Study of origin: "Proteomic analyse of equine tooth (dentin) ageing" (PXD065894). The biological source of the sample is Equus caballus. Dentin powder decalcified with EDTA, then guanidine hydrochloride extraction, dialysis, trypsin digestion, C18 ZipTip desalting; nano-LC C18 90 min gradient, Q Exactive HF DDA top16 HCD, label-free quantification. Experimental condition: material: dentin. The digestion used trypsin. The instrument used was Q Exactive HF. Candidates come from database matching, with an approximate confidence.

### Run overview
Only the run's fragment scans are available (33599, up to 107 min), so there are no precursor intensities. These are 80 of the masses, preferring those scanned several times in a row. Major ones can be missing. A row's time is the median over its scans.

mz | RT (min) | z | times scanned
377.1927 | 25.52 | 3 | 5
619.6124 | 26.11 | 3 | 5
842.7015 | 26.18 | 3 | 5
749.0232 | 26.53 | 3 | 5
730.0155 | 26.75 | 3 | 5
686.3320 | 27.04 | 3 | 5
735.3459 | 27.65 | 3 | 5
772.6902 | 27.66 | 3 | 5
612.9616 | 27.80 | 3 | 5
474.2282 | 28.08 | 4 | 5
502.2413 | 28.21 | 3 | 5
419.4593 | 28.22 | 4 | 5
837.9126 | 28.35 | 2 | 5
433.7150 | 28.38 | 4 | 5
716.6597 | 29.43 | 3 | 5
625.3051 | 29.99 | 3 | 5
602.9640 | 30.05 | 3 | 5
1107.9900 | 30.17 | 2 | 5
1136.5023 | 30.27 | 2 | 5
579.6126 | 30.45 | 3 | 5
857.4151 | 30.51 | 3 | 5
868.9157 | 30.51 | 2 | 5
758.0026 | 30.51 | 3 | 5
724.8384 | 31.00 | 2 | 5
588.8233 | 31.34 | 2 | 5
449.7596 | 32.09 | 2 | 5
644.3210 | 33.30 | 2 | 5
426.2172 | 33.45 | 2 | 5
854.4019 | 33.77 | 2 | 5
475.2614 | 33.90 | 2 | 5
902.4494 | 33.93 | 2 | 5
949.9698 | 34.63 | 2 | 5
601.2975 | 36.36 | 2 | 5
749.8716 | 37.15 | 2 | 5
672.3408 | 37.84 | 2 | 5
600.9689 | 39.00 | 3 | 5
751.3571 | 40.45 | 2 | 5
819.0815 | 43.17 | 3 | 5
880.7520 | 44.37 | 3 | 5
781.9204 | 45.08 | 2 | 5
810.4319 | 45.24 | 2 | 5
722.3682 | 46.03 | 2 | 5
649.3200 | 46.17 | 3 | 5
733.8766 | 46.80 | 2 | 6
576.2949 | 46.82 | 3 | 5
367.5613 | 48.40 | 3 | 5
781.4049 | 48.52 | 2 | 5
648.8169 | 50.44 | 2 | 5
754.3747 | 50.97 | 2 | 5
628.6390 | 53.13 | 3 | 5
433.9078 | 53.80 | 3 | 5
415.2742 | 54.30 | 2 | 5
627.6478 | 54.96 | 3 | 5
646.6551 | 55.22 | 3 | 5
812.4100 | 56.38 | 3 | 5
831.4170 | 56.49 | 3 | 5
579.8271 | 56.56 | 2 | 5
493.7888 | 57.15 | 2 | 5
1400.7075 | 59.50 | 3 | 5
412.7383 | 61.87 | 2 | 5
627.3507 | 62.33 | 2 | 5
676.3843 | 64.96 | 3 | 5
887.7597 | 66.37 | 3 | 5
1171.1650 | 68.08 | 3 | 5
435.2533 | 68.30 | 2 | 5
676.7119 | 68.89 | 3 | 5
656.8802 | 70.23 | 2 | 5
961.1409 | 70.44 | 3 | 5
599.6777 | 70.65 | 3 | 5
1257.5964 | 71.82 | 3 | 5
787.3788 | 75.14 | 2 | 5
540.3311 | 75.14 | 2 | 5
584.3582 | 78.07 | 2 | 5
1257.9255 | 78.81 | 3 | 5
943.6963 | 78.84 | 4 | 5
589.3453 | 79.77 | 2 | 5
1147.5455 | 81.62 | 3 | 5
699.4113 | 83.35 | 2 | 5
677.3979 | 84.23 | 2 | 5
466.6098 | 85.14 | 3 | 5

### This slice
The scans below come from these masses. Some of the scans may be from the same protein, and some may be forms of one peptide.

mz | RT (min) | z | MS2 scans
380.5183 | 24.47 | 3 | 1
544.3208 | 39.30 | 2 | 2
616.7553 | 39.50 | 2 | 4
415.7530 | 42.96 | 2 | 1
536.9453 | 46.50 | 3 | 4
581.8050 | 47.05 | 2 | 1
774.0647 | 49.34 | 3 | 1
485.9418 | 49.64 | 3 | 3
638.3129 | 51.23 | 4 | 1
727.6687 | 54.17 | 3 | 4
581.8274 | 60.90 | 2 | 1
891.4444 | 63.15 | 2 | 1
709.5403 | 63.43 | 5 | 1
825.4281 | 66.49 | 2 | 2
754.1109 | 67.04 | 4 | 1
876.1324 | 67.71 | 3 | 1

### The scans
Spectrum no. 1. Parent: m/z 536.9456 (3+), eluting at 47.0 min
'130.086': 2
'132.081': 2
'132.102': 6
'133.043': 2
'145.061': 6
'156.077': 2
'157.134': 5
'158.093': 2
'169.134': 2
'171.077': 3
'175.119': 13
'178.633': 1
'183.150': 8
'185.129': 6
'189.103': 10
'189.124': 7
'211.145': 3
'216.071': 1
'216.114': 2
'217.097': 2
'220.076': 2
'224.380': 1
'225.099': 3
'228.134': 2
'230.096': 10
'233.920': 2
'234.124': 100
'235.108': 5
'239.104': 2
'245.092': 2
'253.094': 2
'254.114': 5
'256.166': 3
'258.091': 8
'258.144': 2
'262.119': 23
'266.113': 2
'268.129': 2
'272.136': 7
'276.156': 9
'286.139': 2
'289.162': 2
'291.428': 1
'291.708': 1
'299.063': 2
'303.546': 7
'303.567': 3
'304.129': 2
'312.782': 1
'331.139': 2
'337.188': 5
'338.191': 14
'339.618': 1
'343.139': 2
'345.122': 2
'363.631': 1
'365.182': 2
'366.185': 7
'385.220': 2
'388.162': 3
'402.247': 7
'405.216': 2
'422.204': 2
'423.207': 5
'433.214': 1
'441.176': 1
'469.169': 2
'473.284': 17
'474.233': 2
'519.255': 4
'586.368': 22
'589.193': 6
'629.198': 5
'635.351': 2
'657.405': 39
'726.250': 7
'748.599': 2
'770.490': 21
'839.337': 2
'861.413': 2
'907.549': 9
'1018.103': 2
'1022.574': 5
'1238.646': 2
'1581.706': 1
Fragment matches:
133.043,Imm-C(cam)
158.093,y1-17
175.119,y1
183.150,a2
211.145,b2
256.166,internal ALA
272.136,y2-17
289.162,y2
345.122,internal PC[Carbamidomethyl]S
385.220,y3-17
402.247,y3
469.169,internal SEN[Deamidated]H
473.284,y4
586.368,y5
589.193,internal PC[Carbamidomethyl]SEN[Deamidated]
657.405,y6
726.250,internal PC[Carbamidomethyl]SEN[Deamidated]H
770.490,y7
839.337,b7
907.549,y8
1022.574,y9
1238.646,y11
Match: LPC[Carbamidomethyl]SEN[Deamidated]HLALALNR
Reliability: 98%
Source protein: Albumin (ALB, P35747)

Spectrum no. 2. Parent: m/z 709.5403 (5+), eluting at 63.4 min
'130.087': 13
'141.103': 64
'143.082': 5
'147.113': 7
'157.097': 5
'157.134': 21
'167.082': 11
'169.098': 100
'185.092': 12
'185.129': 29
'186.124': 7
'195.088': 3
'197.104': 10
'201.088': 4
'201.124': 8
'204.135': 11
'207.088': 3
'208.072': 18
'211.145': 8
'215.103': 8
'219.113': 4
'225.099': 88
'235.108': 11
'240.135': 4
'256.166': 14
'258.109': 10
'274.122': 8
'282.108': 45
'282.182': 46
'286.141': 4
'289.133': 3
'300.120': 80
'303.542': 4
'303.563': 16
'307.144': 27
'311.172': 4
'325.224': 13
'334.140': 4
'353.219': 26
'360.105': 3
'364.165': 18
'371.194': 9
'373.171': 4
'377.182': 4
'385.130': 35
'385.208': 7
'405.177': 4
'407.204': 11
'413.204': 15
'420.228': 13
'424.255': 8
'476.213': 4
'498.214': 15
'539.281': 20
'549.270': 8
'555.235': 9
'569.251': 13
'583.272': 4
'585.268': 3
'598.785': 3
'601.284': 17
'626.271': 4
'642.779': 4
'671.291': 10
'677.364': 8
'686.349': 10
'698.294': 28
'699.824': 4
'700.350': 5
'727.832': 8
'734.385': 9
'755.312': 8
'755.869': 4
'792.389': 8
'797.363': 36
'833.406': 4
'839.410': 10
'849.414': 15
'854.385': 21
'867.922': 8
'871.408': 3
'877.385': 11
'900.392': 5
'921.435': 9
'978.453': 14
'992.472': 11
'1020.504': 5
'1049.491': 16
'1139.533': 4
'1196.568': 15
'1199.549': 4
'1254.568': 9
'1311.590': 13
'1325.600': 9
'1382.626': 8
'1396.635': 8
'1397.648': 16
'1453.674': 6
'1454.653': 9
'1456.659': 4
Fragment matches: none
Match: no reliable match

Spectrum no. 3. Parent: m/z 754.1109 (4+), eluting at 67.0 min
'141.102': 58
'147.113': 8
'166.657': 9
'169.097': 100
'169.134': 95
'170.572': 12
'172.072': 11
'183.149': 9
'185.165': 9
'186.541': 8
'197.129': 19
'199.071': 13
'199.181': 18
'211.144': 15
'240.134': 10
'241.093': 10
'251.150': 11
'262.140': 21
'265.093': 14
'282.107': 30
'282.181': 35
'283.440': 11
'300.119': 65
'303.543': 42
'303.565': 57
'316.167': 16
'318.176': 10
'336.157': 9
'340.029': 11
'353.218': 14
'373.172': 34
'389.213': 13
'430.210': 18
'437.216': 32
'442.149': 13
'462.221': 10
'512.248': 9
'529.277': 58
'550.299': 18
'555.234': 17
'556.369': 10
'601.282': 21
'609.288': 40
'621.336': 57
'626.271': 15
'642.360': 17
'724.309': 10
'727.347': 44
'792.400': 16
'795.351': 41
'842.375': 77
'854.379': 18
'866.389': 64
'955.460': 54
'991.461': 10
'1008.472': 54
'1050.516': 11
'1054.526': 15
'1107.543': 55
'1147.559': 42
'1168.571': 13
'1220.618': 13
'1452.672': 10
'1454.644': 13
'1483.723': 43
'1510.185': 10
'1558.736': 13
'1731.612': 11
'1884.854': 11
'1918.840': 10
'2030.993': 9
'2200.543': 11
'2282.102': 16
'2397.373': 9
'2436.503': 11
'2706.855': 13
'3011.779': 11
Fragment matches:
147.113,y1
262.140,y2
373.172,y3-18
442.149,b3
462.221,y4
555.234,b4
609.288,y5
626.271,b5
724.309,y6
795.351,y7
854.379,b7
866.389,y8
1050.516,y10
1147.559,y11
1454.644,b12
1884.854,y18-18
Match: [Carbamidomethyl]-SHC[Carbamidomethyl]IAEVKEDDLPSDLPALAADFAEDK
Reliability: 50%
Alternatives: SH[Carbamidomethyl]C[Carbamidomethyl]IAEVKEDDLPSDLPALAADFAEDK (25%)
These differ only in where the modification sits.
Source protein: Albumin (ALB, P35747), if the peptide is right

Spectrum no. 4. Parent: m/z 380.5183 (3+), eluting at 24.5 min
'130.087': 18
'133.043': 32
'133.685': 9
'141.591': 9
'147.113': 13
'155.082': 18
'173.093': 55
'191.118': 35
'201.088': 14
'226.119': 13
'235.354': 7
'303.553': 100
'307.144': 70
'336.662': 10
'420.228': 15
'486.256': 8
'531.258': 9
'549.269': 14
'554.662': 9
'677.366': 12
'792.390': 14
Fragment matches:
130.087,y1-17
133.043,Imm-C(cam)
147.113,y1
173.093,internal AE-28
191.118,a2
201.088,internal AE
307.144,y2
420.228,y3
486.256,internal DKEI
531.258,y4-18
549.269,y4
677.366,y5
792.390,y6
Match: FAEDKEIC[Carbamidomethyl]K
Reliability: 99%
Source protein: Albumin (ALB, P35747)

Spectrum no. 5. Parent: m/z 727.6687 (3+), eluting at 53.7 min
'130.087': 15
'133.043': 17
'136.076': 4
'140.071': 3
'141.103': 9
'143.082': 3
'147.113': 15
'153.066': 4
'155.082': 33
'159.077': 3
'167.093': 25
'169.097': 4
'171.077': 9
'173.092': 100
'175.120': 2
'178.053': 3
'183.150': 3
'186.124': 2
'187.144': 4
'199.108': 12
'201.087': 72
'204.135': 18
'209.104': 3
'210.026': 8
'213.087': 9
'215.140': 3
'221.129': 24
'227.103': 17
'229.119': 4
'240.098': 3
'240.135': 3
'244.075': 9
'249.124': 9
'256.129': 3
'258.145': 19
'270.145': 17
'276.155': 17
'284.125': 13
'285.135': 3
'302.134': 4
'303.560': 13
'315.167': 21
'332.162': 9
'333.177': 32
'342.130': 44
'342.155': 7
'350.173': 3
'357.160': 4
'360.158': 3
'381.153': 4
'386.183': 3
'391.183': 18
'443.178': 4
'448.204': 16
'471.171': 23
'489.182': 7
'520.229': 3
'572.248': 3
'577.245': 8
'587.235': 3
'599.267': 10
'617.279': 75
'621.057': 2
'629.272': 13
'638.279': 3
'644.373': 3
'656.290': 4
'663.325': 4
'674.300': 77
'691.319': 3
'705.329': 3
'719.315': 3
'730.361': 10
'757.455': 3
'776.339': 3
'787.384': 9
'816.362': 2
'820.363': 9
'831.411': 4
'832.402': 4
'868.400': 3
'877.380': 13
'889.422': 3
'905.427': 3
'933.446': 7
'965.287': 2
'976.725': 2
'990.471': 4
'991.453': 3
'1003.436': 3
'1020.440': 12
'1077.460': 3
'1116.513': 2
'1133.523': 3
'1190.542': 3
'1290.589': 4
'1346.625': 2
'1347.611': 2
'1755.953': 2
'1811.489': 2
Fragment matches:
130.087,y1-17
133.043,Imm-C(cam)
147.113,y1
173.092,a2
201.087,b2
258.145,y2-18
276.155,y2
284.125,b3-18
302.134,b3
332.162,internal TFT-18
342.130,internal PED
350.173,internal TFT
381.153,internal H[Carbamidomethyl]AD
391.183,y3
471.171,internal PEDE
520.229,y4
599.267,y5-18
617.279,y5
730.361,y6
831.411,y7
1077.460,b9
1190.542,b10
1290.589,y11
Match: AETFTFH[Carbamidomethyl]ADIC[Carbamidomethyl]TLPEDEK
Reliability: 40%
Alternatives: AETFTFHAD[Carbamidomethyl]IC[Carbamidomethyl]TLPEDEK (20%); AETFTFHADIC[Carbamidomethyl]TLPEDE[Carbamidomethyl]K (5%)
These differ only in where the modification sits.
Source protein: Albumin (ALB, P35747), if the peptide is right

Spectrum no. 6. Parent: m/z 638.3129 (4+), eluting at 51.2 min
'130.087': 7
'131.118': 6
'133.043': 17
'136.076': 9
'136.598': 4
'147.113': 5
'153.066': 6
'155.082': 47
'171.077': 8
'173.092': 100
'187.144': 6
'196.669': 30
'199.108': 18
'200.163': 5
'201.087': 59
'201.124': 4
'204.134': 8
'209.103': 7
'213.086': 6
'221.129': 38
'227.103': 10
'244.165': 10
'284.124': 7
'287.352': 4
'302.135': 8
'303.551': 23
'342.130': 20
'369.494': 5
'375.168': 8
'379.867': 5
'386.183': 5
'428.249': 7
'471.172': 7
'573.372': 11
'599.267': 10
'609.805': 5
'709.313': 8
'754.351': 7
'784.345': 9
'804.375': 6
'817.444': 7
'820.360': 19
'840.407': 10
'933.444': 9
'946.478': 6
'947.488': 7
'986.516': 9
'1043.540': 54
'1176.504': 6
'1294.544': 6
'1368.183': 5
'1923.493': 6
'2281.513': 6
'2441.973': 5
Fragment matches:
130.087,y1-17
133.043,Imm-C(cam)
147.113,y1
173.092,a2
201.087,b2
284.124,b3-18
302.135,b3
342.130,internal PED
375.168,internal IC[Carbamidomethyl]T
386.183,internal TFH
471.172,internal PEDE
573.372,y4
754.351,b13^2
784.345,internal PEDEK[Carbamidomethyl]Q
817.444,y6
946.478,y7
947.488,y7 M+1
1043.540,y8
Match: AETFTFHADIC[Carbamidomethyl]TLPEDEK[Carbamidomethyl]QIK
Reliability: 25%
Source protein: Albumin (ALB, P35747), if the peptide is right

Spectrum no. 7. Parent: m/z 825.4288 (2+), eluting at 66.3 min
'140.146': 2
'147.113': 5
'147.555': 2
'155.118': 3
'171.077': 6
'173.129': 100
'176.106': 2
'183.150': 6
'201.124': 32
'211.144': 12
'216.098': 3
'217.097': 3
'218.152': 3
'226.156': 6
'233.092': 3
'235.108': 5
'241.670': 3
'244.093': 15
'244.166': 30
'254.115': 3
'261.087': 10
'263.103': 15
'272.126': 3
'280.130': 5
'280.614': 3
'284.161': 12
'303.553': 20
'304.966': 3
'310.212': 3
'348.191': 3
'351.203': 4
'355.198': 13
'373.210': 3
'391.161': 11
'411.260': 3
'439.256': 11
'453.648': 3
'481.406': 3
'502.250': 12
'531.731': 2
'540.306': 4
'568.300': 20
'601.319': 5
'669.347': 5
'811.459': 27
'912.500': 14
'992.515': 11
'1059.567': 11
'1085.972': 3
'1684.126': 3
Fragment matches:
147.113,y1
173.129,a2
183.150,internal PL-28
201.124,b2
211.144,internal PL
216.098,internal DQ-28
226.156,y2-18
235.108,internal FD-28
244.093,internal DQ
244.166,y2
263.103,internal FD
310.212,internal PLV
348.191,b3
355.198,y3-18
373.210,y3
391.161,internal FDQ
411.260,internal TPLV
439.256,internal PLVE
502.250,y4
568.300,internal PLVEE
601.319,y5
811.459,y7
912.500,y8
1059.567,y9
Match: TVFDQFTPLVEEPK
Reliability: 99%
Source protein: Albumin (ALB, P35747)

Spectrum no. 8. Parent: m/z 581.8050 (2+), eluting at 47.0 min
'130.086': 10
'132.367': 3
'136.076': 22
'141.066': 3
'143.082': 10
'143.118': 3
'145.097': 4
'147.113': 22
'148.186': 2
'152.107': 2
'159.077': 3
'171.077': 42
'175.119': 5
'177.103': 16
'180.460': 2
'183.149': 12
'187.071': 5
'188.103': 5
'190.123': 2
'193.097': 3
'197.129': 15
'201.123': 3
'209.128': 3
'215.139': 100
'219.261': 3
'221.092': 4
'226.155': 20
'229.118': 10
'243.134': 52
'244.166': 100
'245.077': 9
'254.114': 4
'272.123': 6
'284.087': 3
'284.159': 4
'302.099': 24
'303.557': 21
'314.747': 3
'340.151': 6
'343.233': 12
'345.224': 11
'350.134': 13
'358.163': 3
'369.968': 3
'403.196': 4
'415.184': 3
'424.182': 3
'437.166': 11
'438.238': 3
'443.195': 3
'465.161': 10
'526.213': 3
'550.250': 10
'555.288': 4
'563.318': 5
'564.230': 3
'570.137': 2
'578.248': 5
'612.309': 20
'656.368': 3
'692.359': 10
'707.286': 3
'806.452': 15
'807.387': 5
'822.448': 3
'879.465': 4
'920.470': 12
Fragment matches:
130.086,y1-17
136.076,Imm-Y
147.113,y1
159.077,internal EG-28
187.071,internal EG
193.097,internal GY-28
197.129,internal VP
201.123,internal LD-28
215.139,a2
221.092,internal GY
226.155,y2-18
229.118,internal LD
243.134,b2
244.166,y2
245.077,internal DE
284.087,internal DEG-18
302.099,internal DEG
340.151,internal ELD-18
343.233,y3
350.134,internal EGY
358.163,internal ELD
415.184,internal LDEG
465.161,internal DEGY
563.318,y5
692.359,y6
807.387,y7
920.470,y8
Match: LELDEGYVPK
Reliability: 99%
Source protein: Albumin (ALB, P35747)

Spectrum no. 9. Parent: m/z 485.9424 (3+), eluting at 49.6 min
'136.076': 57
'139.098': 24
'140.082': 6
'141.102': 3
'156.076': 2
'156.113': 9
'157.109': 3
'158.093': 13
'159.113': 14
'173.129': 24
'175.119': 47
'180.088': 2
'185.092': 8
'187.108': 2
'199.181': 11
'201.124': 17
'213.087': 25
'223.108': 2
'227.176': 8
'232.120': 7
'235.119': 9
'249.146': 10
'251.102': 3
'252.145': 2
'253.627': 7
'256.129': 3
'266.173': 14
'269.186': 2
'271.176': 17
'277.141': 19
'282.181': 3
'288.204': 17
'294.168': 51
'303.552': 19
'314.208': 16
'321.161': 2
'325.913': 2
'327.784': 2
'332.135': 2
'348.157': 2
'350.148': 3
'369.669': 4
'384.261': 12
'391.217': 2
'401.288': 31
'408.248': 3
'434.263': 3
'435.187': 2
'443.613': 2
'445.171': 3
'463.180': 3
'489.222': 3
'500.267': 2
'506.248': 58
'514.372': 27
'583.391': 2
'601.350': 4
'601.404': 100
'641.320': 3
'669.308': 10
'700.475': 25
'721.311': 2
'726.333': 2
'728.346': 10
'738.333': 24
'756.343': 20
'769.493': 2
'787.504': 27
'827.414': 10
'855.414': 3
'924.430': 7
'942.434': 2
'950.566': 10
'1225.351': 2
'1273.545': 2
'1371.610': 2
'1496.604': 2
Fragment matches:
136.076,Imm-Y
157.109,y1-18
158.093,y1-17
173.129,internal SL-28
175.119,y1
185.092,internal PD-28
187.108,b3-18^2
199.181,internal LL-28
201.124,internal SL
213.087,internal PD
223.108,internal YS-28
227.176,internal LL
235.119,internal HP
251.102,internal YS
253.627,b4^2
266.173,a2
271.176,y2-17
277.141,b2-17
288.204,y2
294.168,b2
314.208,internal SLL
350.148,internal HPD
369.669,b6-18^2
384.261,y3-17
391.217,b3
401.288,y3
463.180,internal PDYS
489.222,b4-17
506.248,b4
514.372,y4
583.391,y5-18
601.404,y5
641.320,a5
669.308,b5
700.475,y6
728.346,a6
738.333,b6-18
756.343,b6
769.493,y7-18
787.504,y7
827.414,a7
855.414,b7
924.430,b8-18
950.566,y8
Match: RHPDYSVSLLLR
Reliability: 99%
Source protein: Albumin (ALB, P35747)

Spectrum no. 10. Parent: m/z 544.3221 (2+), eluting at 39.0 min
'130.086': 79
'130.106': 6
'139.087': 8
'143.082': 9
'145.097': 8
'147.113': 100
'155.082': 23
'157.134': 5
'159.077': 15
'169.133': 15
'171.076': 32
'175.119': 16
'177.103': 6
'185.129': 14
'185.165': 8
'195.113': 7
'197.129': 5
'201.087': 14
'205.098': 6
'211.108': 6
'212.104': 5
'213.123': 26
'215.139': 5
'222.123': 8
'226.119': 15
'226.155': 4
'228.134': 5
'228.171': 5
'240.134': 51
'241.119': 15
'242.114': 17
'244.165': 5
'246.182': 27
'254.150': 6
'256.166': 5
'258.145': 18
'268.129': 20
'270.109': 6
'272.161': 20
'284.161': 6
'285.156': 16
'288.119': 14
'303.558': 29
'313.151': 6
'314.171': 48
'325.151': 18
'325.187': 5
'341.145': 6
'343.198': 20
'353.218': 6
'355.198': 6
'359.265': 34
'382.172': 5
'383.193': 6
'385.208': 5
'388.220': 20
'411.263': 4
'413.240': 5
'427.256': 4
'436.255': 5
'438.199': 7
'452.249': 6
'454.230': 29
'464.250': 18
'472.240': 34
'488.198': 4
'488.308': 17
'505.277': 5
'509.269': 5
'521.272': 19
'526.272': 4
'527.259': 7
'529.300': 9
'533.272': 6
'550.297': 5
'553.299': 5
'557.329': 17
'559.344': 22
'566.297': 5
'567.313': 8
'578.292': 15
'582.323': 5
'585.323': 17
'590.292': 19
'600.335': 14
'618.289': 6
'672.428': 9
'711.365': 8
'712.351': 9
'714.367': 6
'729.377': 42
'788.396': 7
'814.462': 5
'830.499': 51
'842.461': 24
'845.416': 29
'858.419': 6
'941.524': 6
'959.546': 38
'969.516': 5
Fragment matches:
130.086,y1-17
147.113,y1
228.171,y2-18
240.134,b2-18
241.119,b2-17
246.182,y2
254.150,internal SAL-18
256.166,internal ALA
258.145,b2
270.109,internal Q[Deamidated]SA-18
272.161,internal SAL
288.119,internal Q[Deamidated]SA
314.171,internal LAE
343.198,internal SALA
359.265,y3
385.208,internal ALAE
413.240,internal AELV
427.256,internal LAEL
488.308,y4
529.300,b5
559.344,y5
582.323,b6-18
600.335,b6
672.428,y6
711.365,b7-18
712.351,b7-17
729.377,b7
814.462,a8
830.499,y8
842.461,b8
941.524,b9
959.546,y9
Match: KQ[Deamidated]SALAELVK
Reliability: 99%
Source protein: Albumin (ALB, P35747)

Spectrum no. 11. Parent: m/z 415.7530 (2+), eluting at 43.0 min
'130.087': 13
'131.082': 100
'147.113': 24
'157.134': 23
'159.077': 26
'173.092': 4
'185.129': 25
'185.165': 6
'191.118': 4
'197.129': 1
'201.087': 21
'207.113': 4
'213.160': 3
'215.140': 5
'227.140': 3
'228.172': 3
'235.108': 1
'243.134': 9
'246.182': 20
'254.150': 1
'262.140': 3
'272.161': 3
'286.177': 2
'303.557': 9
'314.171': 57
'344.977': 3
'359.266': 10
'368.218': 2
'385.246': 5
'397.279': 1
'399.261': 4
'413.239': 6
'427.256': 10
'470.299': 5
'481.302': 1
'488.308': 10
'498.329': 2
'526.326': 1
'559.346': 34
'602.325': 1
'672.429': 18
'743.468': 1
Relative to scan 10, this peptide measures about 257.14 Da lighter. Shared peaks include that scan's y1, y2, y3, y4, y5 and y6. Moved by the same mass: that scan's b5 to 272.161 (b3 here).
Fragment matches:
130.087,y1-17
131.082,a2
147.113,y1
157.134,internal AL-28
159.077,b2
173.092,internal AE-28
185.129,internal AL
185.165,internal LV-28
201.087,internal AE
213.160,internal LV
215.140,internal EL-28
228.172,y2-18
243.134,internal EL
246.182,y2
254.150,b3-18
272.161,b3
314.171,internal LAE
359.266,y3
413.239,internal AELV
427.256,internal LAEL
470.299,y4-18
488.308,y4
559.346,y5
672.429,y6
743.468,y7
Match: SALAELVK
Reliability: 99%
Source protein: Albumin (ALB, P35747)

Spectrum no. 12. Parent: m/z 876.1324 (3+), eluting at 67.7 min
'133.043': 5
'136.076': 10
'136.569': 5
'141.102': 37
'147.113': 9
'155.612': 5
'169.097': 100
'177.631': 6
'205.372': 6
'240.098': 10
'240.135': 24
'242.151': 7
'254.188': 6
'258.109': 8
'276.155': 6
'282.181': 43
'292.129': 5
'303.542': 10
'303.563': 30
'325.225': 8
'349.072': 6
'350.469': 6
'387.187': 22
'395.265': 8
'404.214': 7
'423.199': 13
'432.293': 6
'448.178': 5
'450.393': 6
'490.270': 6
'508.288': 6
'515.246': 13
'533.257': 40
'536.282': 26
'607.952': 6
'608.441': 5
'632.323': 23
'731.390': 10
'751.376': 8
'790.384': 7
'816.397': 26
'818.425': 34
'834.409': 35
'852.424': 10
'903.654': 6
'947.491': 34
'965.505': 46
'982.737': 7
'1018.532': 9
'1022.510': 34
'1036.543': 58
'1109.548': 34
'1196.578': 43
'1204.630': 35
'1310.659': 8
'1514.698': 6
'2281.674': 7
Fragment matches:
141.102,internal AP-28
147.113,y1
169.097,internal AP
240.098,internal EQ-18
240.135,internal APA
258.109,internal EQ
276.155,y2
282.181,internal IAP
292.129,internal SGF
387.187,y3-17
395.265,internal PALI
404.214,y3
423.199,b4
508.288,a5
515.246,y4-18
533.257,y4
536.282,b5
632.323,y5
731.390,y6
751.376,b7
818.425,y7
834.409,b8-18
852.424,b8
947.491,b9-18
965.505,b9
1018.532,b10-18
1022.510,y9
1036.543,b10
1109.548,y10
1196.578,y11
1204.630,b12
Match: AVDHINTTIAPALISSGFSVVEQEK
Reliability: 98%
Source protein: a variant or close relative of phosphopyruvate hydratase (ENO1, A0A3Q2IEM4)

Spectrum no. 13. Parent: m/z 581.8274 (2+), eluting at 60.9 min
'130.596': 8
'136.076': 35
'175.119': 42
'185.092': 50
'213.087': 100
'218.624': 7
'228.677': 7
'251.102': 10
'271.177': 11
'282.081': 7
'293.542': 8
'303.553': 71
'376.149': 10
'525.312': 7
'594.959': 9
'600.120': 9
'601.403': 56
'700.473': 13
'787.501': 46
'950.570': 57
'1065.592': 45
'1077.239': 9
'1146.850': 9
Against scan 9, this peptide measures about 293.17 Da lighter. Recurring here: scan 9's y1, y5, y6, y7 and y8. Shifted by that mass: scan 9's b4 to 213.087 (b2 here), b5 to 376.149 (b3 here).
Fragment matches:
136.076,Imm-Y
175.119,y1
185.092,a2
213.087,b2
251.102,internal YS
271.177,y2-17
376.149,b3
601.403,y5
700.473,y6
787.501,y7
950.570,y8
1065.592,y9
Match: PDYSVSLLLR
Reliability: 99%
Source protein: Albumin (ALB, P35747)

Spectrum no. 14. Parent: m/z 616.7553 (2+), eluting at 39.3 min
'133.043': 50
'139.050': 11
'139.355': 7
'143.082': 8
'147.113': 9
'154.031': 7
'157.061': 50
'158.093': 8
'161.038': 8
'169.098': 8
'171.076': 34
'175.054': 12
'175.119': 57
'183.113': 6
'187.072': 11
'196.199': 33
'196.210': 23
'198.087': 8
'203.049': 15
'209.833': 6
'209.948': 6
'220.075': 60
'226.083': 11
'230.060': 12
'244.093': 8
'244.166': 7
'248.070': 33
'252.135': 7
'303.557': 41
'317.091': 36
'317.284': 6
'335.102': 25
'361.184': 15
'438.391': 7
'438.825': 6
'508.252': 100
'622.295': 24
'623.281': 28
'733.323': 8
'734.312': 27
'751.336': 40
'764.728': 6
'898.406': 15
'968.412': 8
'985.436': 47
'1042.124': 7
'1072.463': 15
Fragment matches:
133.043,a1
158.093,y1-17
175.119,y1
187.072,internal GE
220.075,a2
230.060,b2-18
244.093,internal QN[Deamidated]
248.070,b2
317.091,b3-18
335.102,b3
361.184,y3
508.252,y4
623.281,y5
733.323,y6-18
734.312,y6-17
751.336,y6
898.406,y7
968.412,y8-17
985.436,y8
1072.463,y9
Match: C[Carbamidomethyl]SSFQN[Deamidated]FGER
Reliability: 85%
Alternatives: C[Carbamidomethyl]SSFQ[Deamidated]NFGER (10%)
These differ only in where the modification sits.
Source protein: Albumin (ALB, P35747)

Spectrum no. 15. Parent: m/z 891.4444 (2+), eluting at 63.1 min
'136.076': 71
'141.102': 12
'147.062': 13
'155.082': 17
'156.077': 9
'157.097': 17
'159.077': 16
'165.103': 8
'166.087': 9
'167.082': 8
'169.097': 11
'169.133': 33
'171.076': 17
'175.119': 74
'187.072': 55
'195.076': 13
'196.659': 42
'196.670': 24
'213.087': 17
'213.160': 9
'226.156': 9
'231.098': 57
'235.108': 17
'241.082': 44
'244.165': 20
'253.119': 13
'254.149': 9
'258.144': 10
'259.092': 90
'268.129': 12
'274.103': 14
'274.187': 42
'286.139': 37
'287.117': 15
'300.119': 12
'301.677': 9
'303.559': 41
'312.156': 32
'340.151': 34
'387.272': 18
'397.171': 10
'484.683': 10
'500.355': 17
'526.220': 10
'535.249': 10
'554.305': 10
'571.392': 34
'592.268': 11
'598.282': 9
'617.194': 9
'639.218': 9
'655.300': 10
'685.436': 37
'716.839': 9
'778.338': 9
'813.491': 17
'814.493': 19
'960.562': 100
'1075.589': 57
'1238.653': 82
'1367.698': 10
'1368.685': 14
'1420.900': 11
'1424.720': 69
Fragment matches:
136.076,Imm-Y
157.097,internal VG
159.077,internal GE-28
175.119,y1
187.072,internal GE
213.160,internal IV
231.098,a2
241.082,b2-18
259.092,b2
268.129,internal EVG-18
274.187,y2
286.139,internal EVG
340.151,b3-18
387.272,y3
397.171,b4-18
500.355,y4
571.392,y5
685.436,y6
813.491,y7
960.562,y8
1075.589,y9
1238.653,y10
1367.698,y11
1424.720,y12
Match: EEVGEYDFQNALIVR
Reliability: 99%
Source protein: Albumin (ALB, P35747)

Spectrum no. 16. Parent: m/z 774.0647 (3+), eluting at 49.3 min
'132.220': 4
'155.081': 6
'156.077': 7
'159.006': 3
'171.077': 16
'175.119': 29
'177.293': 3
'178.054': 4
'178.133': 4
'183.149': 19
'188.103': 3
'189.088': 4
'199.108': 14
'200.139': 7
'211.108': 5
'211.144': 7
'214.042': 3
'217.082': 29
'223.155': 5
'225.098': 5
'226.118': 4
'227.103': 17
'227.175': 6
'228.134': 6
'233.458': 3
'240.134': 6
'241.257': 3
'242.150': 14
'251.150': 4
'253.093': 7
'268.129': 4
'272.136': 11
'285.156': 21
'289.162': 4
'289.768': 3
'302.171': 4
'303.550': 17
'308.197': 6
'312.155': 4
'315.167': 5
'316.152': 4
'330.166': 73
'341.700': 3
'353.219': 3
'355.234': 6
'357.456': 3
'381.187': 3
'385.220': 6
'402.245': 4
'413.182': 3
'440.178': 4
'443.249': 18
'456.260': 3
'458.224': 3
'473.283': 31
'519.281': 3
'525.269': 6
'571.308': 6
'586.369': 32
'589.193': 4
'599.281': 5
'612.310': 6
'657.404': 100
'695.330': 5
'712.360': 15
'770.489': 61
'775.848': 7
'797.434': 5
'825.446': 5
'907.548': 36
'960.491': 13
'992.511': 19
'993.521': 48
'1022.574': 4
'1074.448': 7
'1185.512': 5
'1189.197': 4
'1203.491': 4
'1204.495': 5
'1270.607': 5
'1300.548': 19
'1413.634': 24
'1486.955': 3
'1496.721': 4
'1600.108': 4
Against scan 1, the neutral mass is about 711.36 Da heavier. The peaks in common include that scan's y2, y3, y4, y5, y6, y7, y8 and y9.
Fragment matches:
175.119,y1
183.149,a2
189.088,internal ES-28
199.108,internal PE-28
200.139,internal LN-28
211.144,b2
217.082,internal ES
223.155,internal HL-28
225.098,internal N[Deamidated]H-28
227.103,internal PE
228.134,internal LN
251.150,internal HL
253.093,internal N[Deamidated]H
272.136,y2-17
289.162,y2
385.220,y3-17
402.245,y3
456.260,y4-17
473.283,y4
586.369,y5
589.193,internal PC[Carbamidomethyl]SEN[Deamidated]
599.281,internal PESER
657.404,y6
695.330,b6-17
712.360,b6
770.489,y7
775.848,b13^2
825.446,b7
907.548,y8
1022.574,y9
1413.634,b12
Match: LPESERLPC[Carbamidomethyl]SEN[Deamidated]HLALALNR
Reliability: 99%
Source protein: Albumin (ALB, P35747)

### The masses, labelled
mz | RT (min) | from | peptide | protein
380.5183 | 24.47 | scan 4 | FAEDKEIC[Carbamidomethyl]K | ALB
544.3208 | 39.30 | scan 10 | KQ[Deamidated]SALAELVK | ALB
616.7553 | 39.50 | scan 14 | C[Carbamidomethyl]SSFQN[Deamidated]FGER (site uncertain) | ALB
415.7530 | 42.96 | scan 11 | SALAELVK | ALB
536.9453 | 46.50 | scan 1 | LPC[Carbamidomethyl]SEN[Deamidated]HLALALNR | ALB
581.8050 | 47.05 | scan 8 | LELDEGYVPK | ALB
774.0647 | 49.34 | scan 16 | LPESERLPC[Carbamidomethyl]SEN[Deamidated]HLALALNR | ALB
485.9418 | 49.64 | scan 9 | RHPDYSVSLLLR | ALB
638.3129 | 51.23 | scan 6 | AETFTFHADIC[Carbamidomethyl]TLPEDEK[Carbamidomethyl]QIK (only a guess) | ALB, if the peptide is right
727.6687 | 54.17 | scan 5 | AETFTFH[Carbamidomethyl]ADIC[Carbamidomethyl]TLPEDEK (only a guess) | ALB, if the peptide is right
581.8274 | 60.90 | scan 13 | PDYSVSLLLR | ALB
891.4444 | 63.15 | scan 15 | EEVGEYDFQNALIVR | ALB
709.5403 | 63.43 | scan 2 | unknown | -
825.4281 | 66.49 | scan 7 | TVFDQFTPLVEEPK | ALB
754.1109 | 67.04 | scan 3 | [Carbamidomethyl]-SHC[Carbamidomethyl]IAEVKEDDLPSDLPALAADFAEDK (uncertain) | ALB, if the peptide is right
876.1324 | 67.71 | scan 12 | AVDHINTTIAPALISSGFSVVEQEK | a variant or close relative of ENO1

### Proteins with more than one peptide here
- Scans 1, 4, 7, 8, 9, 10, 11, 13, 14, 15 and 16: 11 peptides of Albumin (ALB, P35747). These scans cover residues 223-232, 332-340, 360-371, 395-408, 419-433, 463-482, 514-523 and 548-557 of its 607 residues. Scans 3, 5 and 6 may belong here too.